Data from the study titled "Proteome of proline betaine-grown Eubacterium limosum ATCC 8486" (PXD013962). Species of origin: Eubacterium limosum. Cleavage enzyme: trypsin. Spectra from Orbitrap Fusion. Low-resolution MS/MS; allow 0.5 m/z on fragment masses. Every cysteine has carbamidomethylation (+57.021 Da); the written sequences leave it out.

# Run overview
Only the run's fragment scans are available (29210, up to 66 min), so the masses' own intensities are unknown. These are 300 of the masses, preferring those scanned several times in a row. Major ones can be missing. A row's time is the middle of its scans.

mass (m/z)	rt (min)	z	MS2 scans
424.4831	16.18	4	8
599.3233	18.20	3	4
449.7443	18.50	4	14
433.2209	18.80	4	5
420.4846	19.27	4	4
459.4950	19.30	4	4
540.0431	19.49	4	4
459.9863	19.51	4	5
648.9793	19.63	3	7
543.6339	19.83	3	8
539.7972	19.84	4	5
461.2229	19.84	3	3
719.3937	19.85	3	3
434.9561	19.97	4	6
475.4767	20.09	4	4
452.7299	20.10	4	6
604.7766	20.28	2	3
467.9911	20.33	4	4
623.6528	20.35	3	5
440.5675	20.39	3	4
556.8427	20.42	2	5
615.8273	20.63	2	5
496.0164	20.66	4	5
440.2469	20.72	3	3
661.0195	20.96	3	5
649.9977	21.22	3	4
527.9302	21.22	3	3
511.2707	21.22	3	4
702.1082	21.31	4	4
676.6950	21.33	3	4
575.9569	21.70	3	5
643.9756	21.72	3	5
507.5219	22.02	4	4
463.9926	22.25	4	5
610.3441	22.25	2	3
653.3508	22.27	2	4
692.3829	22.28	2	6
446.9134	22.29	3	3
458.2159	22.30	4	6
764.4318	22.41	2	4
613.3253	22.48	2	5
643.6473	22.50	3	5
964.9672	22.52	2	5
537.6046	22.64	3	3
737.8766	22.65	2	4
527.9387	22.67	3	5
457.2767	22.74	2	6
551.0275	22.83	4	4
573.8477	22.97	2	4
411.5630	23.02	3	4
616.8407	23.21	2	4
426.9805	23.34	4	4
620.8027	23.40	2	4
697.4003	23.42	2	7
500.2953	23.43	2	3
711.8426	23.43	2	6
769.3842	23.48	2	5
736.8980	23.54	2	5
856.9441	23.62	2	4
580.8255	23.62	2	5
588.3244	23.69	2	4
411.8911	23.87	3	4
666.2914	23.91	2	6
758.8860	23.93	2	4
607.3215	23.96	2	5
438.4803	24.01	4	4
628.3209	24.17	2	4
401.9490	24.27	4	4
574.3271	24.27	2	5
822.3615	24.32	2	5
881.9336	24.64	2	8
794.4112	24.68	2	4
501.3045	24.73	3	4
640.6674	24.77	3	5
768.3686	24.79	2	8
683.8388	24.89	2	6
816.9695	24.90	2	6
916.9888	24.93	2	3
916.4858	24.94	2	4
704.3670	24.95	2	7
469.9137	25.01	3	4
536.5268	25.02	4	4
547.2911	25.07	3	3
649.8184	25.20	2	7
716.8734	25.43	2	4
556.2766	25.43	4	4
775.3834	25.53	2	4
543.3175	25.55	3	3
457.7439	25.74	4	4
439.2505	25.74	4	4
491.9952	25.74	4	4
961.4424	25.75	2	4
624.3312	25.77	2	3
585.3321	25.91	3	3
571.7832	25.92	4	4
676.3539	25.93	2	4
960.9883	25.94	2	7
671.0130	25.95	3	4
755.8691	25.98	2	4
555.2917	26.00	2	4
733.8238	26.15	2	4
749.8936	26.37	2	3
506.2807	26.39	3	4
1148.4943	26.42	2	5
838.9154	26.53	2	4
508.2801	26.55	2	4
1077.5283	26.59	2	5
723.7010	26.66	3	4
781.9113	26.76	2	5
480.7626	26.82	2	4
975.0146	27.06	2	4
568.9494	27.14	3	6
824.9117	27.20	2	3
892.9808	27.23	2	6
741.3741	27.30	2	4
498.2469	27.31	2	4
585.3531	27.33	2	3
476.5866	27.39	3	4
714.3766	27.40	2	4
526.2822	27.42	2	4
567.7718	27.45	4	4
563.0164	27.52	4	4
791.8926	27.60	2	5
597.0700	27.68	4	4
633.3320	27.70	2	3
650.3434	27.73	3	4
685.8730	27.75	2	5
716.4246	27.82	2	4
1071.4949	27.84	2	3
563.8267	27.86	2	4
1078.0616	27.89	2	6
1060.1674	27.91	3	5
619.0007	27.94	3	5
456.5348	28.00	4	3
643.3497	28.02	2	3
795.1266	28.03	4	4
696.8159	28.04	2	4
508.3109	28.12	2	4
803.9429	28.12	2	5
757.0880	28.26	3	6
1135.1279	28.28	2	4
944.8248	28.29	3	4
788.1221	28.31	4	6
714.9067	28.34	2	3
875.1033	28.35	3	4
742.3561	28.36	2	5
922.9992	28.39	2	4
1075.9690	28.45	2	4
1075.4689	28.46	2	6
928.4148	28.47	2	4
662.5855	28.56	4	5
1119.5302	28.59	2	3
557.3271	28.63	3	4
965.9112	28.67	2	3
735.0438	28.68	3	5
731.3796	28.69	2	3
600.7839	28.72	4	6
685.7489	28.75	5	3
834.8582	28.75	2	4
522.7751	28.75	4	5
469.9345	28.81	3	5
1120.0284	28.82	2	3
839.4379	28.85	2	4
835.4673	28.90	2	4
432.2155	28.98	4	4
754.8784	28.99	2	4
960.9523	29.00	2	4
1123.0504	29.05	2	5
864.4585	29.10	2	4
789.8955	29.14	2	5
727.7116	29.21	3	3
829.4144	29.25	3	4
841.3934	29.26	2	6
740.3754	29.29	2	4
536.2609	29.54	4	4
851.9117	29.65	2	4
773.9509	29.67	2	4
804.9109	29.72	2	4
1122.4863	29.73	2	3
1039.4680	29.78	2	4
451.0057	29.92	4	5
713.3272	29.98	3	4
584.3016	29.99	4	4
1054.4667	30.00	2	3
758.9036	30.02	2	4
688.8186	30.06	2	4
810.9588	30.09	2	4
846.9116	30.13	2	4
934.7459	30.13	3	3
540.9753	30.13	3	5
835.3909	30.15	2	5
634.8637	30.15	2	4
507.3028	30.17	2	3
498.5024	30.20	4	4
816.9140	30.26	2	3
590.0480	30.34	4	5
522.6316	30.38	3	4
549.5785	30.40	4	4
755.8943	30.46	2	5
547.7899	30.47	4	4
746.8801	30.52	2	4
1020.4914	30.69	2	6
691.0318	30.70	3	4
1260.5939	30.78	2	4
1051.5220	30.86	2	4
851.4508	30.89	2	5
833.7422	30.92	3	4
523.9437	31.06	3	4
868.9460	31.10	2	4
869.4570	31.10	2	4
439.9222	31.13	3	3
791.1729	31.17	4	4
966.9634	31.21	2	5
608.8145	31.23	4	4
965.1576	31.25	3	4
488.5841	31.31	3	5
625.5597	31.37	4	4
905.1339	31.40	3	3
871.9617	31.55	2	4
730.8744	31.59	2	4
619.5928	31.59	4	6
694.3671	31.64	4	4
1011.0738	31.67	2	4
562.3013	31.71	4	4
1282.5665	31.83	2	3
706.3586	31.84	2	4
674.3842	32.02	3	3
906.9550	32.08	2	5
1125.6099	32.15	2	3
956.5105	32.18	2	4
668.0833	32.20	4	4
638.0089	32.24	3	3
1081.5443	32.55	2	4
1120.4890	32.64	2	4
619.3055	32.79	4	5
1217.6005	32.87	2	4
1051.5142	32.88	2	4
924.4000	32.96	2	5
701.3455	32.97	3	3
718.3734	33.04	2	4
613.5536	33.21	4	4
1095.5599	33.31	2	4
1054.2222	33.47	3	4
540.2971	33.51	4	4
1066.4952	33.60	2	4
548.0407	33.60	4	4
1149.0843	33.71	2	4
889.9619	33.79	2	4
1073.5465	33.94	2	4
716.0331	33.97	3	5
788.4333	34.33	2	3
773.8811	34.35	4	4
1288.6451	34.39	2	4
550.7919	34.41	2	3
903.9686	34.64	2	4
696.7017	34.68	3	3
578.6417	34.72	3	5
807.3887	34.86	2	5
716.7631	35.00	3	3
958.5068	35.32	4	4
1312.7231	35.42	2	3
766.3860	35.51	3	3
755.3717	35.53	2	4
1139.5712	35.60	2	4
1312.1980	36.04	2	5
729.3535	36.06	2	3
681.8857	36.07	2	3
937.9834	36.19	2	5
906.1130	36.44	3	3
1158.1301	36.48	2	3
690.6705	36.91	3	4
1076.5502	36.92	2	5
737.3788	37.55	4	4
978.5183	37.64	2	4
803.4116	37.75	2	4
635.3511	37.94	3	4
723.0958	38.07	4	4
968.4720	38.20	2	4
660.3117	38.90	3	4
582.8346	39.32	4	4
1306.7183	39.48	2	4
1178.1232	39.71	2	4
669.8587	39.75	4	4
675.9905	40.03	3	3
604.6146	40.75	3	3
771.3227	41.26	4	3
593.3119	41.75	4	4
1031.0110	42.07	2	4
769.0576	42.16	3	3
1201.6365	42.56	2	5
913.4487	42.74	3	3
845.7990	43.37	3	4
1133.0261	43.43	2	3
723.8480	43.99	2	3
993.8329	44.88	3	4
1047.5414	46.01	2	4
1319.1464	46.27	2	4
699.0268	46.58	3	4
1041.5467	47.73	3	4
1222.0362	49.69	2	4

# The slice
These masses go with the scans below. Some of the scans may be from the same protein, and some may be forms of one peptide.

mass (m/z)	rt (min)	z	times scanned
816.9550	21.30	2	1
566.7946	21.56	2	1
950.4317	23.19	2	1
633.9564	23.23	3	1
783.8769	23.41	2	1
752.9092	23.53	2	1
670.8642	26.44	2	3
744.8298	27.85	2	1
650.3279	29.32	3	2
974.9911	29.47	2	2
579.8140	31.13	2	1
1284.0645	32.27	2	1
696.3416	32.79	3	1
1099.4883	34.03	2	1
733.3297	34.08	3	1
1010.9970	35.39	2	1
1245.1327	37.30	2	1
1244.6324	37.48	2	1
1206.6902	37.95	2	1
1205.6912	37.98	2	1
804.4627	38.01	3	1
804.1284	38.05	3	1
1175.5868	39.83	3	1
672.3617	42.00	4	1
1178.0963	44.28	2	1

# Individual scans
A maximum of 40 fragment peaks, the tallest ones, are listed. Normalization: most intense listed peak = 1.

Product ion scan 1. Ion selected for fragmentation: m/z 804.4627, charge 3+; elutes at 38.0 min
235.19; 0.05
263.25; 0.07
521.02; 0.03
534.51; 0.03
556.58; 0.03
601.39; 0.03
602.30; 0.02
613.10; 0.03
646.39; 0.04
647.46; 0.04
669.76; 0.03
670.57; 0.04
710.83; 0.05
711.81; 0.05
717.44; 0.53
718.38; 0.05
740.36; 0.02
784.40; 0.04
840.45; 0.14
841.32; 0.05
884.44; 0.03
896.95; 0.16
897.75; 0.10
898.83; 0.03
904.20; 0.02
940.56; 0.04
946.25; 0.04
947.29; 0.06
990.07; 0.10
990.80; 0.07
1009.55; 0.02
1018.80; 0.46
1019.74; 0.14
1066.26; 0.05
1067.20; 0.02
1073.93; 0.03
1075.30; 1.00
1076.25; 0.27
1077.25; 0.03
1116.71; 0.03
Matched peaks:
235.19 a2
263.25 b2
601.39 b6-H2O
646.39 y6
717.44 y20(3+)
840.45 y15(2+)
896.95 y16(2+)
990.07 y18(2+)
1018.80 y19(2+)
1075.30 y20(2+)
Matches:
#1 YVLGSVLNQVLLHQ(deam)SIIGLESK [0.40]
#2 YVLGSVLN(deam)QVLLHQSIIGLESK [0.35]
#3 YVLGSVLNQ(deam)VLLHQSIIGLESK [0.10]
#4 YVLGSVLNQVLLHQSIIGLESK isolated at M+1 [0.05]
Protein: tryptophan synthase (PTZ04_05210, A0ABT5UL52)

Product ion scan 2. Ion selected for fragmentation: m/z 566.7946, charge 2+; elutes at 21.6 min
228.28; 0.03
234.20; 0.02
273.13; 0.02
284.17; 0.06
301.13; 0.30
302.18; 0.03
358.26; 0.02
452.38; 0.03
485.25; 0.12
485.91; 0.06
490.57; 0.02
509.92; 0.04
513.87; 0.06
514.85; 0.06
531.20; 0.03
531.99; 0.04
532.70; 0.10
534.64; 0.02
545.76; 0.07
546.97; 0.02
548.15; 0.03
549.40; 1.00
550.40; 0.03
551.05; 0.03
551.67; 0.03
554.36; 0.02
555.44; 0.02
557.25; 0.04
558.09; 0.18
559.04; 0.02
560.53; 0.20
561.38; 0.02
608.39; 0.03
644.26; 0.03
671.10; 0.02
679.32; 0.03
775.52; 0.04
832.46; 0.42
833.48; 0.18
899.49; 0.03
Matched peaks:
234.20 y2
273.13 a2
301.13 b2
485.25 y9(2+)
557.25 y5
644.26 y6
775.52 y7
832.46 y8
833.48 y8 iso1
899.49 b8
Matches:
#1 YHGMSPILSK [0.99]
Protein: tryptophan synthase (PTZ04_05210, A0ABT5UL52)

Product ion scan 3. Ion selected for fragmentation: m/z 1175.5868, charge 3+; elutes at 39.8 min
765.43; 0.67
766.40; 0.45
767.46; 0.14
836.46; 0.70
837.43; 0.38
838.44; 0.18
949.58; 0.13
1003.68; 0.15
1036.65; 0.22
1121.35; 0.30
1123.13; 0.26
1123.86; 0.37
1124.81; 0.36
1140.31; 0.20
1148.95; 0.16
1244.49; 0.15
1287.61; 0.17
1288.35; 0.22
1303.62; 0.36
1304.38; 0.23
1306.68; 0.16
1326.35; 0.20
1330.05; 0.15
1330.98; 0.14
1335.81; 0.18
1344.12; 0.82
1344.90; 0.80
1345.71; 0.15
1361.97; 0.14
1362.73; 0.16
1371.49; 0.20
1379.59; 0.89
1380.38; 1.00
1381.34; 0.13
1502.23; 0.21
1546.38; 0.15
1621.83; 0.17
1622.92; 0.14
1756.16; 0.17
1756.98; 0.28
Matched peaks:
765.43 y6
836.46 y7
837.43 y7 iso1
949.58 y8
1288.35 b26(2+)
1335.81 b27-H2O(2+)
1362.73 b12
1380.38 b28(2+)
1502.23 b30(2+)
Matches:
#1 KAM(ox)EILGEYPDVVIGCAGGGSNLGGLIAPFMQDK isolated at M+1 [0.60]
Protein: tryptophan synthase (PTZ04_05210, A0ABT5UL52), if the peptide is right

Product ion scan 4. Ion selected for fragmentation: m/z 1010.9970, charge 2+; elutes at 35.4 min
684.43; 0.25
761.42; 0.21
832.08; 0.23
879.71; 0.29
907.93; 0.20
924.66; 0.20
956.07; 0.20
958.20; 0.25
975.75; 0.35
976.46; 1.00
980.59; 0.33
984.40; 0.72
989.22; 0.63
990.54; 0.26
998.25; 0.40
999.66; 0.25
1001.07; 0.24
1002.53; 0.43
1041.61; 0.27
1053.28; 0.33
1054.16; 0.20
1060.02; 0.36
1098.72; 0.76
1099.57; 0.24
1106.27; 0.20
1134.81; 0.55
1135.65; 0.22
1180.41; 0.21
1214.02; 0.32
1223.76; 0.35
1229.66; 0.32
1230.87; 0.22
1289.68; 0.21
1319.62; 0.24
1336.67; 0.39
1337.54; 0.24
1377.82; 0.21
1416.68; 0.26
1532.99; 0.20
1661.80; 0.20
Matched peaks: no assignments
Matches: unassigned

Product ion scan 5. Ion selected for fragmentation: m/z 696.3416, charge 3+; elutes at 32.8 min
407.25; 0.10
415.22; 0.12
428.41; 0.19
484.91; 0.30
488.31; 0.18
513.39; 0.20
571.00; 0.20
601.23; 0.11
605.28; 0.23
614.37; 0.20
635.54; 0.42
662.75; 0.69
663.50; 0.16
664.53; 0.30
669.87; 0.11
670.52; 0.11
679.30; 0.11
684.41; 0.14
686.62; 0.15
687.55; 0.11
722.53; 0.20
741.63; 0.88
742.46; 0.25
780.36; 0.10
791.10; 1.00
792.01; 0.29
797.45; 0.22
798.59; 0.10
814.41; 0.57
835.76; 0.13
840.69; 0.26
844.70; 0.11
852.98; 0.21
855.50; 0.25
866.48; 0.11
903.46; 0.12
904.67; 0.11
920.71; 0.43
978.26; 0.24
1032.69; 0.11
Matched peaks:
407.25 b3
428.41 y7(2+)
484.91 y8(2+)
513.39 y9(2+)
571.00 y10(2+)
605.28 b5
635.54 y11(2+)
664.53 b12(2+)
741.63 y13(2+)
791.10 y14(2+)
840.69 y15(2+)
855.50 y7
920.71 y16(2+)
978.26 y17(2+)
Matches:
#1 MDCVVVIEDGLPHAVEFR isolated at M+1 [0.99]
Protein: TIGR00300 family protein (B2M23_12505, A0AAC9QV72)

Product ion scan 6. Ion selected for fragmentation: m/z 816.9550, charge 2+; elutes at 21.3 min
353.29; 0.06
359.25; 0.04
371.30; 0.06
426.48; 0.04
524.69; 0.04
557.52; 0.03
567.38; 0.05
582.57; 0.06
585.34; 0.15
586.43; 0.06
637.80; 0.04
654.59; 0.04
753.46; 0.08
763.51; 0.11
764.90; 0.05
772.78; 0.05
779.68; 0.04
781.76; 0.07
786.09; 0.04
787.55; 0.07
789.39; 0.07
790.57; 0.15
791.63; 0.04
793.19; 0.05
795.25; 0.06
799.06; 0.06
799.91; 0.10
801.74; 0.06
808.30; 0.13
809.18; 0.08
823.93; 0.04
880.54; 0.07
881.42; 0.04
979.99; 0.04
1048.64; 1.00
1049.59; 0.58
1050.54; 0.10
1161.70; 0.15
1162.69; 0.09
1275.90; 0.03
Matched peaks:
557.52 a5
585.34 b5
586.43 b5 iso1
753.46 b7
808.30 parent-H2O(2+)
880.54 y8
881.42 y8 iso1
1048.64 y10
1049.59 y10 iso1
1161.70 y11
1162.69 y11 iso1
Matches:
#1 KETILPAPESAHAIR [0.99]
Protein: tryptophan synthase (PTZ04_05210, A0ABT5UL52)

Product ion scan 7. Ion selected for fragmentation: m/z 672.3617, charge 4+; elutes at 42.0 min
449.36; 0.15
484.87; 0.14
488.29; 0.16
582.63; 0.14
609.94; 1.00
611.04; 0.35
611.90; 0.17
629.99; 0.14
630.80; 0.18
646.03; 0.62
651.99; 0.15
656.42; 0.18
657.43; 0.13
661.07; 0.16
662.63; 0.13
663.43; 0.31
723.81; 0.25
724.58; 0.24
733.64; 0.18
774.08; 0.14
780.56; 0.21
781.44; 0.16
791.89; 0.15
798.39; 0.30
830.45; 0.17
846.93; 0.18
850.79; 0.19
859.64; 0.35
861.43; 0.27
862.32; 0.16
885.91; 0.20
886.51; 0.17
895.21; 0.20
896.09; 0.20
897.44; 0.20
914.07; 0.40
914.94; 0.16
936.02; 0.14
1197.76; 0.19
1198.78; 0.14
Matched peaks: no assignments
Matches: none found

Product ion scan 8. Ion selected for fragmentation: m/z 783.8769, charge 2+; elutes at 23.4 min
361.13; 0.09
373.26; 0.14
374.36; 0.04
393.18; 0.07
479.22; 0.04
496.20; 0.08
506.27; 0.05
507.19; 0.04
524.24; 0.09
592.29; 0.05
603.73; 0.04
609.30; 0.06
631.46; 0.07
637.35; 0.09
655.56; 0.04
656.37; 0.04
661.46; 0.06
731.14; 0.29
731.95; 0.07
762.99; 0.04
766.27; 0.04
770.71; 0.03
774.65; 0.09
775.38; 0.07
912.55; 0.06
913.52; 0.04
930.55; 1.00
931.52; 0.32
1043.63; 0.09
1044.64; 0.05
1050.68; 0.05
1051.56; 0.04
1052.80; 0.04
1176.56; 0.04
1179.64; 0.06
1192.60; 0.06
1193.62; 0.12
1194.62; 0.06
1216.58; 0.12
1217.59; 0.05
Matched peaks:
361.13 b3
496.20 a4
506.27 b4-H2O
524.24 b4
609.30 a5
631.46 y5
637.35 b5
661.46 y11(2+)
774.65 parent-H2O(2+)
912.55 y8-H2O
930.55 y8
931.52 y8 iso1
1043.63 y9
1044.64 y9 iso1
1179.64 b10
Matches:
#1 MNDYIPSDKDLQK [0.99]
Protein: tryptophan synthase (PTZ04_05210, A0ABT5UL52)

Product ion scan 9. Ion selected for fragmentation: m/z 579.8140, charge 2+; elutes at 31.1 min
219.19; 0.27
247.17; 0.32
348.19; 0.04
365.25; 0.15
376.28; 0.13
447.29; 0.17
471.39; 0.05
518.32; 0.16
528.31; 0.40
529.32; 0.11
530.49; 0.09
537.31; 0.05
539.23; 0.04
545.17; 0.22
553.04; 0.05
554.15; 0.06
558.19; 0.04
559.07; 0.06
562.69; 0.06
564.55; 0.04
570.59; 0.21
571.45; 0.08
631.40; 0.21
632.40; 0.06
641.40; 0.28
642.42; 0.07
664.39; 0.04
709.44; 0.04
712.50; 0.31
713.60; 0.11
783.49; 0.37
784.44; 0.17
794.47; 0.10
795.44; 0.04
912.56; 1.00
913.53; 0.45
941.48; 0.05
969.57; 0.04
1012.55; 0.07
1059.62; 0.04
Matched peaks:
219.19 a2
247.17 b2
365.25 y3
376.28 b3
447.29 b4
518.32 b5
528.31 y4
529.32 y4 iso1
631.40 b6
632.40 b6 iso1
641.40 y5
642.42 y5 iso1
712.50 y6
713.60 y6 iso1
783.49 y7
784.44 y7 iso1
794.47 b7
795.44 b7 iso1
912.56 y8
913.53 y8 iso1
941.48 b8
1012.55 b9
1059.62 y9
Matches:
#1 VFEAAIYFAK [0.99]
Protein: tryptophan synthase (PTZ04_05210, A0ABT5UL52)

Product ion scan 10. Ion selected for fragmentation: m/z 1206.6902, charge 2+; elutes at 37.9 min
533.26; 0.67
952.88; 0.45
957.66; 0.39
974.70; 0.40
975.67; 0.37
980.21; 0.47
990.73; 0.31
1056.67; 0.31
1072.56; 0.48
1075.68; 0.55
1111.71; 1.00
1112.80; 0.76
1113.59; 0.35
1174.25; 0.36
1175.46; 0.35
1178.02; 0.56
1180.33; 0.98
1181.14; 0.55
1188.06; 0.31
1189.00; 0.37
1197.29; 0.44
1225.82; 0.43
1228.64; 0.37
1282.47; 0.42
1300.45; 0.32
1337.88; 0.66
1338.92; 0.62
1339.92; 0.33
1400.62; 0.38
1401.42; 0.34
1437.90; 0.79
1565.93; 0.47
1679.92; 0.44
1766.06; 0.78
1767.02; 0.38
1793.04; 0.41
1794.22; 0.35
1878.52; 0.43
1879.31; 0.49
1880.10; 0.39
Matched peaks: no assignments
Matches: none found

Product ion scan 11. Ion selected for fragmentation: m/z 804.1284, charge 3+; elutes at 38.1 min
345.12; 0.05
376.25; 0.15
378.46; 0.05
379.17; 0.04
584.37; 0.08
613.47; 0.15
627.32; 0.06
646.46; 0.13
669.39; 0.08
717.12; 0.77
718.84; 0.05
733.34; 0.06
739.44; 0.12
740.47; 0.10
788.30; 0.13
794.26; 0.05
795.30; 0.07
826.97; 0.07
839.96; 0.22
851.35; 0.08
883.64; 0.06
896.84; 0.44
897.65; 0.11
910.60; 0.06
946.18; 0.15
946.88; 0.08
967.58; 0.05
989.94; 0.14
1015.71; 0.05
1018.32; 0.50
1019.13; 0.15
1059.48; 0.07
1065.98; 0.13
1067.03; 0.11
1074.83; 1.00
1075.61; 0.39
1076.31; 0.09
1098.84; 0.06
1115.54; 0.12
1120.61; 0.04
Matched peaks:
345.12 y3-H2O
376.25 b3
646.46 y6
669.39 y12(2+)
717.12 y20(3+)
839.96 y15(2+)
896.84 y16(2+)
946.18 y17(2+)
989.94 y18(2+)
1015.71 b19-H2O(2+)
1018.32 y19(2+)
1074.83 y20(2+)
Matches:
#1 YVLGSVLNQVLLHQSIIGLESK [0.90]
Protein: tryptophan synthase (PTZ04_05210, A0ABT5UL52)

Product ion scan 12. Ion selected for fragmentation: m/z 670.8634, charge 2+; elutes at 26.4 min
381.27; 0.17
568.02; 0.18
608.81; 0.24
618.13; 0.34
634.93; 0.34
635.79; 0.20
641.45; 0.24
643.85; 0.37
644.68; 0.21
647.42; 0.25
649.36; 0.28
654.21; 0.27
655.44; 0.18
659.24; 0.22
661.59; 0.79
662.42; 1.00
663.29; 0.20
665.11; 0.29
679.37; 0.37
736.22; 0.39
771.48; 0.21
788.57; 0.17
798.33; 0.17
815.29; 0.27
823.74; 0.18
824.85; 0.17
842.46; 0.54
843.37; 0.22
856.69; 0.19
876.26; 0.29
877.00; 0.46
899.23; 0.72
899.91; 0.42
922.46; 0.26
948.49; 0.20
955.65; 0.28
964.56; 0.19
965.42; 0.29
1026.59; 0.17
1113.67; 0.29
Matched peaks:
381.27 y3
661.59 parent-H2O(2+)
771.48 y6
842.46 y7
843.37 y7 iso1
955.65 y8
1026.59 y9
1113.67 y10
Matches:
#1 LNSAIAQVYYAK [0.99]
Protein: tryptophan synthase (PTZ04_05210, A0ABT5UL52)

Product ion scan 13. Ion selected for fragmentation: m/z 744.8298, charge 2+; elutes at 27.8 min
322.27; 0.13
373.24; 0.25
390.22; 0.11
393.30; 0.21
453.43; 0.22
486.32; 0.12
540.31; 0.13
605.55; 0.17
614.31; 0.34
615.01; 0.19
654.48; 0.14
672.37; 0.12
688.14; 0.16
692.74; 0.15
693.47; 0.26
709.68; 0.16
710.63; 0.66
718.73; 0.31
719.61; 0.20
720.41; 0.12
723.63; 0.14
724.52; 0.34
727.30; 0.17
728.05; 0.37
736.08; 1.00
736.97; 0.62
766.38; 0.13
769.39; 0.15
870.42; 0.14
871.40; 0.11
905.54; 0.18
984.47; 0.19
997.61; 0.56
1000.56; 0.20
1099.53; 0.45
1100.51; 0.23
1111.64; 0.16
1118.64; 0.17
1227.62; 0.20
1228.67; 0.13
Matched peaks:
322.27 y2
373.24 b3-NH3
390.22 b3
393.30 y3
540.31 y4
614.31 y10(2+)
654.48 y5
688.14 y11(2+)
736.08 parent-H2O(2+)
769.39 y6
870.42 y7
984.47 y8
1099.53 y9
1100.51 y9 iso1
1227.62 y10
1228.67 y10 iso1
Matches:
#1 NFQDNTDNFAFR [0.99]
Protein: TIGR00300 family protein (B2M23_12505, A0AAC9QV72)

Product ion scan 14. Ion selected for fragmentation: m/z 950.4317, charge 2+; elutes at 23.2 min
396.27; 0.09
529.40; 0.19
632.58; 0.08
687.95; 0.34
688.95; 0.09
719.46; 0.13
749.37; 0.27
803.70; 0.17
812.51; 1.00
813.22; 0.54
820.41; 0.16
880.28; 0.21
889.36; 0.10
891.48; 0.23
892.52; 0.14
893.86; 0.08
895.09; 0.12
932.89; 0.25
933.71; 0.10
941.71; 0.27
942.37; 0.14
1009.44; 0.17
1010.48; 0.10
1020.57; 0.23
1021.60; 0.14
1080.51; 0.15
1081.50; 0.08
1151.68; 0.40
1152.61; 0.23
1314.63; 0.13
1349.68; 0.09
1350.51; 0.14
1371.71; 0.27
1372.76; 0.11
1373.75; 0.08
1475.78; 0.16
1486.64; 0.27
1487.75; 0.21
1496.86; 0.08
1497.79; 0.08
Matched peaks:
396.27 b3-H2O
529.40 b4
632.58 y5
719.46 y6
749.37 b6
812.51 y14(2+)
813.22 b14(2+)
820.41 y7
880.28 b7
891.48 y8
892.52 y8 iso1
893.86 y15(2+)
941.71 parent-H2O(2+)
1009.44 b8
1010.48 b8 iso1
1020.57 y9
1021.60 y9 iso1
1080.51 b9
1081.50 b9 iso1
1151.68 y10
1152.61 y10 iso1
1314.63 y11
1349.68 b12-H2O
1371.71 y12
1372.76 y12 iso1
1486.64 y13
1487.75 y13 iso1
1496.86 b13
1497.79 b13 iso1
Matches:
#1 LYHDGYMEATSVEQTR [0.99]
Protein: tryptophan synthase (PTZ04_05210, A0ABT5UL52)

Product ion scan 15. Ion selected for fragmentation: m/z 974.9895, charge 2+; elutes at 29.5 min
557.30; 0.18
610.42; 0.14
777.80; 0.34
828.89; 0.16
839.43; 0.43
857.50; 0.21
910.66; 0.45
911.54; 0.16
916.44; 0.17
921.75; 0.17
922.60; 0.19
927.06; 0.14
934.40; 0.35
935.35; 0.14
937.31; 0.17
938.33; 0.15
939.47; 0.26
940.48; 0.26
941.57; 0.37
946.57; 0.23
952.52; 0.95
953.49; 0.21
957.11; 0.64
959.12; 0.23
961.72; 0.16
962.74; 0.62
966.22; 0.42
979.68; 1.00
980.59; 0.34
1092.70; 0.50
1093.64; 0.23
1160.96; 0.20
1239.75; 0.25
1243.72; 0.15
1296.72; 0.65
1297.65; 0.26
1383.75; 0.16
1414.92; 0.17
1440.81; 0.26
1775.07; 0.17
Matched peaks:
610.42 y6
777.80 y16(2+)
839.43 b8-H2O
857.50 b8
952.52 b9-H2O
953.49 b9-H2O iso1
966.22 parent-H2O(2+)
979.68 y10
980.59 y10 iso1
1092.70 y11
1093.64 y11 iso1
1239.75 y12
1296.72 y13
1297.65 y13 iso1
1383.75 y14
1440.81 y15
1775.07 b18
Matches:
#1 MYTLGSGFIPSANHAGGLR [0.99]
Protein: tryptophan synthase (PTZ04_05210, A0ABT5UL52)

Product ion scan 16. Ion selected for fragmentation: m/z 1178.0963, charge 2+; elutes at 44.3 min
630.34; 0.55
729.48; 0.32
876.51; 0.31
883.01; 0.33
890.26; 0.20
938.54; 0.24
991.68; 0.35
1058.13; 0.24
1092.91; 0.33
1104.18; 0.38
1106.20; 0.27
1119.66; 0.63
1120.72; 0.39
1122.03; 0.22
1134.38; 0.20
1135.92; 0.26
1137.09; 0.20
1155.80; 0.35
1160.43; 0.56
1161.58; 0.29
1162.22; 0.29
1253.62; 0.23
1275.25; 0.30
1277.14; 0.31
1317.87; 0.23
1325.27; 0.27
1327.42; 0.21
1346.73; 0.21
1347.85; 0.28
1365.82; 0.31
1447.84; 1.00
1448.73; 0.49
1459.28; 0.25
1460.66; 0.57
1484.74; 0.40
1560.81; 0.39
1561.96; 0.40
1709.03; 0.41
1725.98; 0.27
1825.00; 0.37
Matched peaks:
630.34 y5 or b7-H2O
729.48 y6
876.51 y7
991.68 y8
1106.20 y19(2+)
1119.66 y9
1120.72 y9 iso1
1346.73 y11
1447.84 y12
1448.73 y12 iso1
1560.81 y13
1561.96 y13 iso1
1725.98 b16
1825.00 b17
Matches:
#1 GSLSSESFITNIQDFVVNLER [0.99]
Protein: TIGR00300 family protein (B2M23_12505, A0AAC9QV72)

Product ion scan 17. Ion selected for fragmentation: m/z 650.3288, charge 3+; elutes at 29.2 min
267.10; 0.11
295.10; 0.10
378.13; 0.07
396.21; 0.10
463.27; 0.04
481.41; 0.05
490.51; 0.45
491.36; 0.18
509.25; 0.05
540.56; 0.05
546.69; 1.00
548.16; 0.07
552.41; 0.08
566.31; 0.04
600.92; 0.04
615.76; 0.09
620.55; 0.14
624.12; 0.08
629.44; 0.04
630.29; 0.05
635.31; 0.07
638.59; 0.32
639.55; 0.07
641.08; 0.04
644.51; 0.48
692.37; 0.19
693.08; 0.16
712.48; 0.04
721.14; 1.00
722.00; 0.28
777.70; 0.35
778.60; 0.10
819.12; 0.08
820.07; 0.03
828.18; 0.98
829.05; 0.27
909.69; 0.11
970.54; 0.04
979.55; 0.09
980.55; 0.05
Matched peaks:
267.10 a2
295.10 b2
378.13 b3-H2O
396.21 b3
490.51 y10(2+)
509.25 b4
546.69 y11(2+)
548.16 b5-H2O
552.41 y17(3+)
566.31 b5
620.55 y12(2+)
635.31 b6-H2O
644.51 parent-H2O(3+)
692.37 y14(2+) or b7-H2O
721.14 y15(2+)
777.70 y16(2+)
819.12 y17-H2O(2+)
828.18 y17(2+)
909.69 y18(2+)
970.54 b9
979.55 y10
980.55 y10 iso1
Matches:
#1 MYTLGSGFIPSANHAGGLR [0.90]
Protein: tryptophan synthase (PTZ04_05210, A0ABT5UL52)

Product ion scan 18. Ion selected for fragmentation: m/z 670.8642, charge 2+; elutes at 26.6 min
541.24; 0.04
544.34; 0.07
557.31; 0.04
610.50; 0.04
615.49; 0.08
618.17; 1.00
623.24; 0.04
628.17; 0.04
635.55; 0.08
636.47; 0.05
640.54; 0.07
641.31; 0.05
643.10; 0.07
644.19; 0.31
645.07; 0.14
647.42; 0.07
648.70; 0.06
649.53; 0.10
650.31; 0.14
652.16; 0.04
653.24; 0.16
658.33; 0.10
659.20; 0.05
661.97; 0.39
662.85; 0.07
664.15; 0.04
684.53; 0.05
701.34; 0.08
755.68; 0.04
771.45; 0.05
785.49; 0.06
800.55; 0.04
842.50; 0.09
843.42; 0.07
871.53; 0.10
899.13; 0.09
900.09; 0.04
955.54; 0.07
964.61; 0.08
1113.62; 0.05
The same precursor as scan 12 and at about the same time. The peaks in common include scan 12's y6, y7, y8 and y10.
Matched peaks:
544.34 y4
557.31 y10(2+)
661.97 parent-H2O(2+)
771.45 y6
842.50 y7
955.54 y8
1113.62 y10
Matches:
#1 LNSAIAQVYYAK [0.90]
Protein: tryptophan synthase (PTZ04_05210, A0ABT5UL52)

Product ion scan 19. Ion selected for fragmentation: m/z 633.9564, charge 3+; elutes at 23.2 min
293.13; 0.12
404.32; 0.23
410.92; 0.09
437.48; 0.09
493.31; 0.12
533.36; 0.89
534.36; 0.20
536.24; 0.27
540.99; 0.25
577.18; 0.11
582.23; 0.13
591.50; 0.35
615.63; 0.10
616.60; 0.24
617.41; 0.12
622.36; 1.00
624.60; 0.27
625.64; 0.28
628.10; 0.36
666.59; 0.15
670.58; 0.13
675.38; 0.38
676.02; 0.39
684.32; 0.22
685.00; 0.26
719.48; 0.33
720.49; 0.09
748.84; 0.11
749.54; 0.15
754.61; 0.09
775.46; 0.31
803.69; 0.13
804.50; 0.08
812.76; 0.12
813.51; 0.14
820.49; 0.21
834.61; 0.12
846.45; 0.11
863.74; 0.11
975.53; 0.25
Matched peaks:
404.32 y3
410.92 y7(2+)
437.48 y8-H2O(2+)
533.36 y4
534.36 y4 iso1
540.99 b9(2+)
591.50 b10(2+)
628.10 parent-H2O(3+)
675.38 b12-H2O(2+)
684.32 b12(2+)
719.48 y6
720.49 y6 iso1
748.84 b13(2+)
812.76 y14(2+) or b14(2+)
820.49 y7
863.74 b15(2+)
Matches:
#1 LYHDGYMEATSVEQTR [0.90]
Protein: tryptophan synthase (PTZ04_05210, A0ABT5UL52)

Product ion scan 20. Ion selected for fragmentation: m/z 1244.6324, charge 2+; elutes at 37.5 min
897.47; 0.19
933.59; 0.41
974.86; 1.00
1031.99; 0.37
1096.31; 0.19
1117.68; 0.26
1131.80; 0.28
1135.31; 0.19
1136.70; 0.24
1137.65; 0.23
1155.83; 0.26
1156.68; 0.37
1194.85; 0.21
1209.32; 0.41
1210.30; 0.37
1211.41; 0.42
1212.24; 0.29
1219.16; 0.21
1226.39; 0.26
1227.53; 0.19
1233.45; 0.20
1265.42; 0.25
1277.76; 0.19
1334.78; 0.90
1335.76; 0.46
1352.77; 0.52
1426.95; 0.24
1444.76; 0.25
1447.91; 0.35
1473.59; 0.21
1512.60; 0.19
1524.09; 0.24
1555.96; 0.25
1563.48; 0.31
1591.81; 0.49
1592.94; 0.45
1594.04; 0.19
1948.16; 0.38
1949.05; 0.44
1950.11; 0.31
Matched peaks:
897.47 b9
933.59 y9
974.86 y20(2+)
1031.99 y21(2+)
1096.31 y22(2+)
1117.68 y11
1131.80 y23(2+)
1136.70 b12-H2O
1194.85 b13-NH3
1277.76 y12
1334.78 y13
1335.76 y13 iso1
1447.91 y14
1555.96 b16
1591.81 y16
1592.94 y16 iso1
1948.16 y20
1949.05 y20 iso1
Matches:
#1 ILAENPGTTGSLGCAISEAVETAVK [0.90]
Protein: tryptophan synthase (PTZ04_05210, A0ABT5UL52)

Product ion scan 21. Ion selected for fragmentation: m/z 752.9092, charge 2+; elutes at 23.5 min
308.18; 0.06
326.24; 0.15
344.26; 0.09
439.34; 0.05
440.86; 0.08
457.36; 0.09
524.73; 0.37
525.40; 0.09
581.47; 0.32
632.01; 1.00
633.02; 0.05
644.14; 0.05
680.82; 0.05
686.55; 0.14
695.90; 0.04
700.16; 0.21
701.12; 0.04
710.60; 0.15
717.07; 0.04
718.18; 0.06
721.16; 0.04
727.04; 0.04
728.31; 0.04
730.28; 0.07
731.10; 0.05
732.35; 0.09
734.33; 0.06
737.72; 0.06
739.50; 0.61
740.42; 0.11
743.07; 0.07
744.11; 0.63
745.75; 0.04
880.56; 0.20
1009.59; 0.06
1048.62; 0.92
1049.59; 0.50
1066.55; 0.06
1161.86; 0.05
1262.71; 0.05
Compared with scan 6, this peptide measures about 128.09 Da lighter. Recurring here: that scan's y8 and y10. Shifted by that mass: scan 6's b5 to 457.36 (b4 here).
Matched peaks:
326.24 b3-H2O
344.26 b3
439.34 b4-H2O
440.86 y8(2+)
457.36 b4
524.73 y10(2+)
581.47 y11(2+)
744.11 parent-H2O(2+)
880.56 y8
1009.59 b10
1048.62 y10
1049.59 y10 iso1
Matches:
#1 ETILPAPESAHAIR [0.90]
Protein: tryptophan synthase (PTZ04_05210, A0ABT5UL52)

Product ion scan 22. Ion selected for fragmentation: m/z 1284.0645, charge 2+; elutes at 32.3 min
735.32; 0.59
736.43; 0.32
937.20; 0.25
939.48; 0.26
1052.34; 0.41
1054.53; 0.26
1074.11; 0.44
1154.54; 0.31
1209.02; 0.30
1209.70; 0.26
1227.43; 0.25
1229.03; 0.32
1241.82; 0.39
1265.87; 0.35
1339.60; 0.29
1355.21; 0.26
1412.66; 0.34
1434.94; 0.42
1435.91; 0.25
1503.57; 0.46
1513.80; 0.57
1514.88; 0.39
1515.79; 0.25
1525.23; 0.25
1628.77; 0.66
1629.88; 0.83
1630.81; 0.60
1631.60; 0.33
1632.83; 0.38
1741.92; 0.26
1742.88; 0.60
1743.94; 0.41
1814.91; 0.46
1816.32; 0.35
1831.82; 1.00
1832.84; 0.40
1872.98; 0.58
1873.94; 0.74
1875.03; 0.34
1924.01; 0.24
Matched peaks: no assignments
Matches: unknown

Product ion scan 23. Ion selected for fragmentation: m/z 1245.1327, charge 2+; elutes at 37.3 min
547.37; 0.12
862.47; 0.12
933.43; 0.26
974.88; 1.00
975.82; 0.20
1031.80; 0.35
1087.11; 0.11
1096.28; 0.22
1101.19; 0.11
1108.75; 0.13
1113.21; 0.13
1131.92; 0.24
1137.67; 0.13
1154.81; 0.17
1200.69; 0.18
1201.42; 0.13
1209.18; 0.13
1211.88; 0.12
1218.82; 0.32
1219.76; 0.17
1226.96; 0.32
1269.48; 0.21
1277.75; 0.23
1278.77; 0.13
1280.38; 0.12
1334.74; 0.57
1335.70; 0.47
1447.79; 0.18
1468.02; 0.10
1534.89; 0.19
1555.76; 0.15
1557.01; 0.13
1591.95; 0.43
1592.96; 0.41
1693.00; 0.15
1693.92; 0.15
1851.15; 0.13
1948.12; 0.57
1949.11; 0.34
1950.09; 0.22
Matched peaks:
547.37 y5
933.43 y9
974.88 y20(2+)
1031.80 y21(2+)
1087.11 y22-H2O(2+)
1096.28 y22(2+)
1131.92 y23(2+)
1137.67 b12-NH3
1154.81 b12
1211.88 b13
1277.75 y12
1278.77 y12 iso1
1334.74 y13
1335.70 y13 iso1
1447.79 y14
1534.89 y15
1555.76 b16
1591.95 y16
1592.96 y16 iso1
1693.00 y17
1693.92 y17 iso1
1851.15 y19
1948.12 y20
1949.11 y20 iso1
Matches:
#1 ILAENPGTTGSLGCAISEAVETAVK isolated at M+1 [0.98]
Protein: tryptophan synthase (PTZ04_05210, A0ABT5UL52)

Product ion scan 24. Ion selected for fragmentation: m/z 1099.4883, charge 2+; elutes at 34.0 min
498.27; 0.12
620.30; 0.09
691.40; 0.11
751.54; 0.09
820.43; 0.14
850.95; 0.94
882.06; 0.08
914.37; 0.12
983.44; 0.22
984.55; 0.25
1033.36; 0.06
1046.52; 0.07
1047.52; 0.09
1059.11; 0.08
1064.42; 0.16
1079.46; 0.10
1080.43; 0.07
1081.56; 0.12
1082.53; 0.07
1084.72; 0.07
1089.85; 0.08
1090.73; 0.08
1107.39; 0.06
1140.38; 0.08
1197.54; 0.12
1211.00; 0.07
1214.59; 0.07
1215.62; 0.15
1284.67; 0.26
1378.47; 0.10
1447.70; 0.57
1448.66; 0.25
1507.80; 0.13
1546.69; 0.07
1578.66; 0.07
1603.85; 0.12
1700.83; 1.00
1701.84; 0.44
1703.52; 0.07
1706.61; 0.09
Matched peaks:
498.27 b5
620.30 y5
691.40 y6
751.54 b8
820.43 y7
850.95 y15(2+)
914.37 b9
983.44 y8
984.55 y18(2+)
1082.53 y9
1090.73 parent-H2O(2+)
1197.54 y10
1215.62 b12
1284.67 y11
1447.70 y12
1448.66 y12 iso1
1507.80 b14
1546.69 y13
1578.66 b15
1603.85 y14
1700.83 y15
1701.84 y15 iso1
Matches:
#1 DDGPLPGVYSDVYEAQDAMR [0.99]
Protein: TIGR00300 family protein (B2M23_12505, A0AAC9QV72)

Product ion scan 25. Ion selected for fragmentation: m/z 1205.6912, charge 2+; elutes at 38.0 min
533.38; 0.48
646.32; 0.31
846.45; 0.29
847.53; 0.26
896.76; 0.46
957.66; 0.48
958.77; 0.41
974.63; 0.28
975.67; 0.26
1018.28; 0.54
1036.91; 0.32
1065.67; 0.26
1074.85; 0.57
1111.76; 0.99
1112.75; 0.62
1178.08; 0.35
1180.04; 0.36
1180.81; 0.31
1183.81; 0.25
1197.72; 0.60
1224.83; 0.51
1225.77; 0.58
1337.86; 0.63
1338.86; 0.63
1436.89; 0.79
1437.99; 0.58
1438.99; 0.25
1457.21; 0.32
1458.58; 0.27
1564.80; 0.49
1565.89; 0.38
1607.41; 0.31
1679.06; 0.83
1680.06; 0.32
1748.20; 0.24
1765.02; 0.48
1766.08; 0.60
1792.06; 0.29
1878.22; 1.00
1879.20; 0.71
The same neutral mass as scan 11, at another charge and at about the same time. The peaks in common include scan 11's y6, y16(2+), y19(2+) and y20(2+).
Matched peaks:
533.38 y5
646.32 y6
846.45 b8 or y8
896.76 y16(2+)
957.66 b9-NH3 or y9-NH3
974.63 y9 or b9
1018.28 y19(2+)
1065.67 y20-H2O(2+)
1074.85 y20(2+)
1111.76 y10
1112.75 y10 iso1
1224.83 y11
1337.86 y12
1338.86 y12 iso1
1436.89 y13
1437.99 y13 iso1
1564.80 y14
1565.89 y14 iso1
1679.06 y15
1680.06 y15 iso1
1748.20 b16-NH3
1765.02 b16
1766.08 b16 iso1
1792.06 y16
1878.22 b17
1879.20 b17 iso1
Matches:
#1 YVLGSVLNQVLLHQSIIGLESK [0.99]
Protein: tryptophan synthase (PTZ04_05210, A0ABT5UL52)

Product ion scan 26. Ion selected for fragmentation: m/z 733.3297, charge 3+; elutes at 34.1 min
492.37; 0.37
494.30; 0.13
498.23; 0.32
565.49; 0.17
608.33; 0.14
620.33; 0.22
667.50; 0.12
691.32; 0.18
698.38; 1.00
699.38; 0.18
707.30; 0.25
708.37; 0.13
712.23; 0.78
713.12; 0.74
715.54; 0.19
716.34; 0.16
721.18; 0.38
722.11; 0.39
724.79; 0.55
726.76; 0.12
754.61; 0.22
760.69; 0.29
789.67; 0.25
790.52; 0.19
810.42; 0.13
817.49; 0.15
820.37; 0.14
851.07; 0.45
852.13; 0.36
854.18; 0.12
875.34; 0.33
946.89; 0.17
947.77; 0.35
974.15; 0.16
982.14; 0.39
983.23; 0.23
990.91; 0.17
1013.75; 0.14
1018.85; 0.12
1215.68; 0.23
The same neutral mass as scan 24, at another charge and at about the same time. Shared peaks include scan 24's b5, b12, y5, y6, y7 and y15(2+).
Matched peaks:
492.37 y4
498.23 b5
608.33 b12(2+)
620.33 y5
691.32 y6
715.54 y12-H2O(2+)
724.79 y12(2+)
754.61 b14(2+)
820.37 y7
851.07 y15(2+)
854.18 b16(2+)
946.89 b18(2+) or y17-H2O(2+)
1215.68 b12
Matches:
#1 DDGPLPGVYSDVYEAQDAMR [0.90]
Protein: TIGR00300 family protein (B2M23_12505, A0AAC9QV72)

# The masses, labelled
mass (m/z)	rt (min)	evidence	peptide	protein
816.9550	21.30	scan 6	KETILPAPESAHAIR	tryptophan synthase (A0ABT5UL52)
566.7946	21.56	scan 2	YHGMSPILSK	tryptophan synthase (A0ABT5UL52)
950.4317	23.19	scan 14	LYHDGYMEATSVEQTR	tryptophan synthase (A0ABT5UL52)
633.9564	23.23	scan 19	LYHDGYMEATSVEQTR	tryptophan synthase (A0ABT5UL52)
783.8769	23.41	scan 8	MNDYIPSDKDLQK	tryptophan synthase (A0ABT5UL52)
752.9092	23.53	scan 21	ETILPAPESAHAIR	tryptophan synthase (A0ABT5UL52)
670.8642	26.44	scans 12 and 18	LNSAIAQVYYAK	tryptophan synthase (A0ABT5UL52)
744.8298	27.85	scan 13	NFQDNTDNFAFR	TIGR00300 family protein (A0AAC9QV72)
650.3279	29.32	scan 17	MYTLGSGFIPSANHAGGLR	tryptophan synthase (A0ABT5UL52)
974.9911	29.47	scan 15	MYTLGSGFIPSANHAGGLR	tryptophan synthase (A0ABT5UL52)
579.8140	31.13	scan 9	VFEAAIYFAK	tryptophan synthase (A0ABT5UL52)
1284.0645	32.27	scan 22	no label	-
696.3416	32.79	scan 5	MDCVVVIEDGLPHAVEFR isolated at M+1	TIGR00300 family protein (A0AAC9QV72)
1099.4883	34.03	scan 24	DDGPLPGVYSDVYEAQDAMR	TIGR00300 family protein (A0AAC9QV72)
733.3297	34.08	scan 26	DDGPLPGVYSDVYEAQDAMR	TIGR00300 family protein (A0AAC9QV72)
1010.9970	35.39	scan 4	no label	-
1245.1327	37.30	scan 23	ILAENPGTTGSLGCAISEAVETAVK isolated at M+1	tryptophan synthase (A0ABT5UL52)
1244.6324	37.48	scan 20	ILAENPGTTGSLGCAISEAVETAVK	tryptophan synthase (A0ABT5UL52)
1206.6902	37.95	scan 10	no label	-
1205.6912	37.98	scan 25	YVLGSVLNQVLLHQSIIGLESK	tryptophan synthase (A0ABT5UL52)
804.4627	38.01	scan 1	YVLGSVLNQVLLHQ(deam)SIIGLESK (uncertain)	tryptophan synthase (A0ABT5UL52)
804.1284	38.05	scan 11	YVLGSVLNQVLLHQSIIGLESK	tryptophan synthase (A0ABT5UL52)
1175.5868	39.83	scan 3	KAM(ox)EILGEYPDVVIGCAGGGSNLGGLIAPFMQDK isolated at M+1 (uncertain)	tryptophan synthase (A0ABT5UL52), if the peptide is right
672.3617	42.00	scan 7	no label	-
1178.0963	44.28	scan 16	GSLSSESFITNIQDFVVNLER	TIGR00300 family protein (A0AAC9QV72)

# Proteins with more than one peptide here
- Scans 1, 2, 6, 8, 9, 11, 12, 14, 15, 17, 18, 19, 20, 21, 23 and 25: 10 peptides of tryptophan synthase (PTZ04_05210, A0ABT5UL52). These scans cover residues 116-127, 198-222, 228-249, 324-393 and 434-446 of its 459 residues. Scan 3 may belong here too.
- Scans 5, 13, 16, 24 and 26: 4 peptides of TIGR00300 family protein (B2M23_12505, A0AAC9QV72). These scans cover residues 63-80, 110-121, 262-281 and 338-358 of its 364 residues.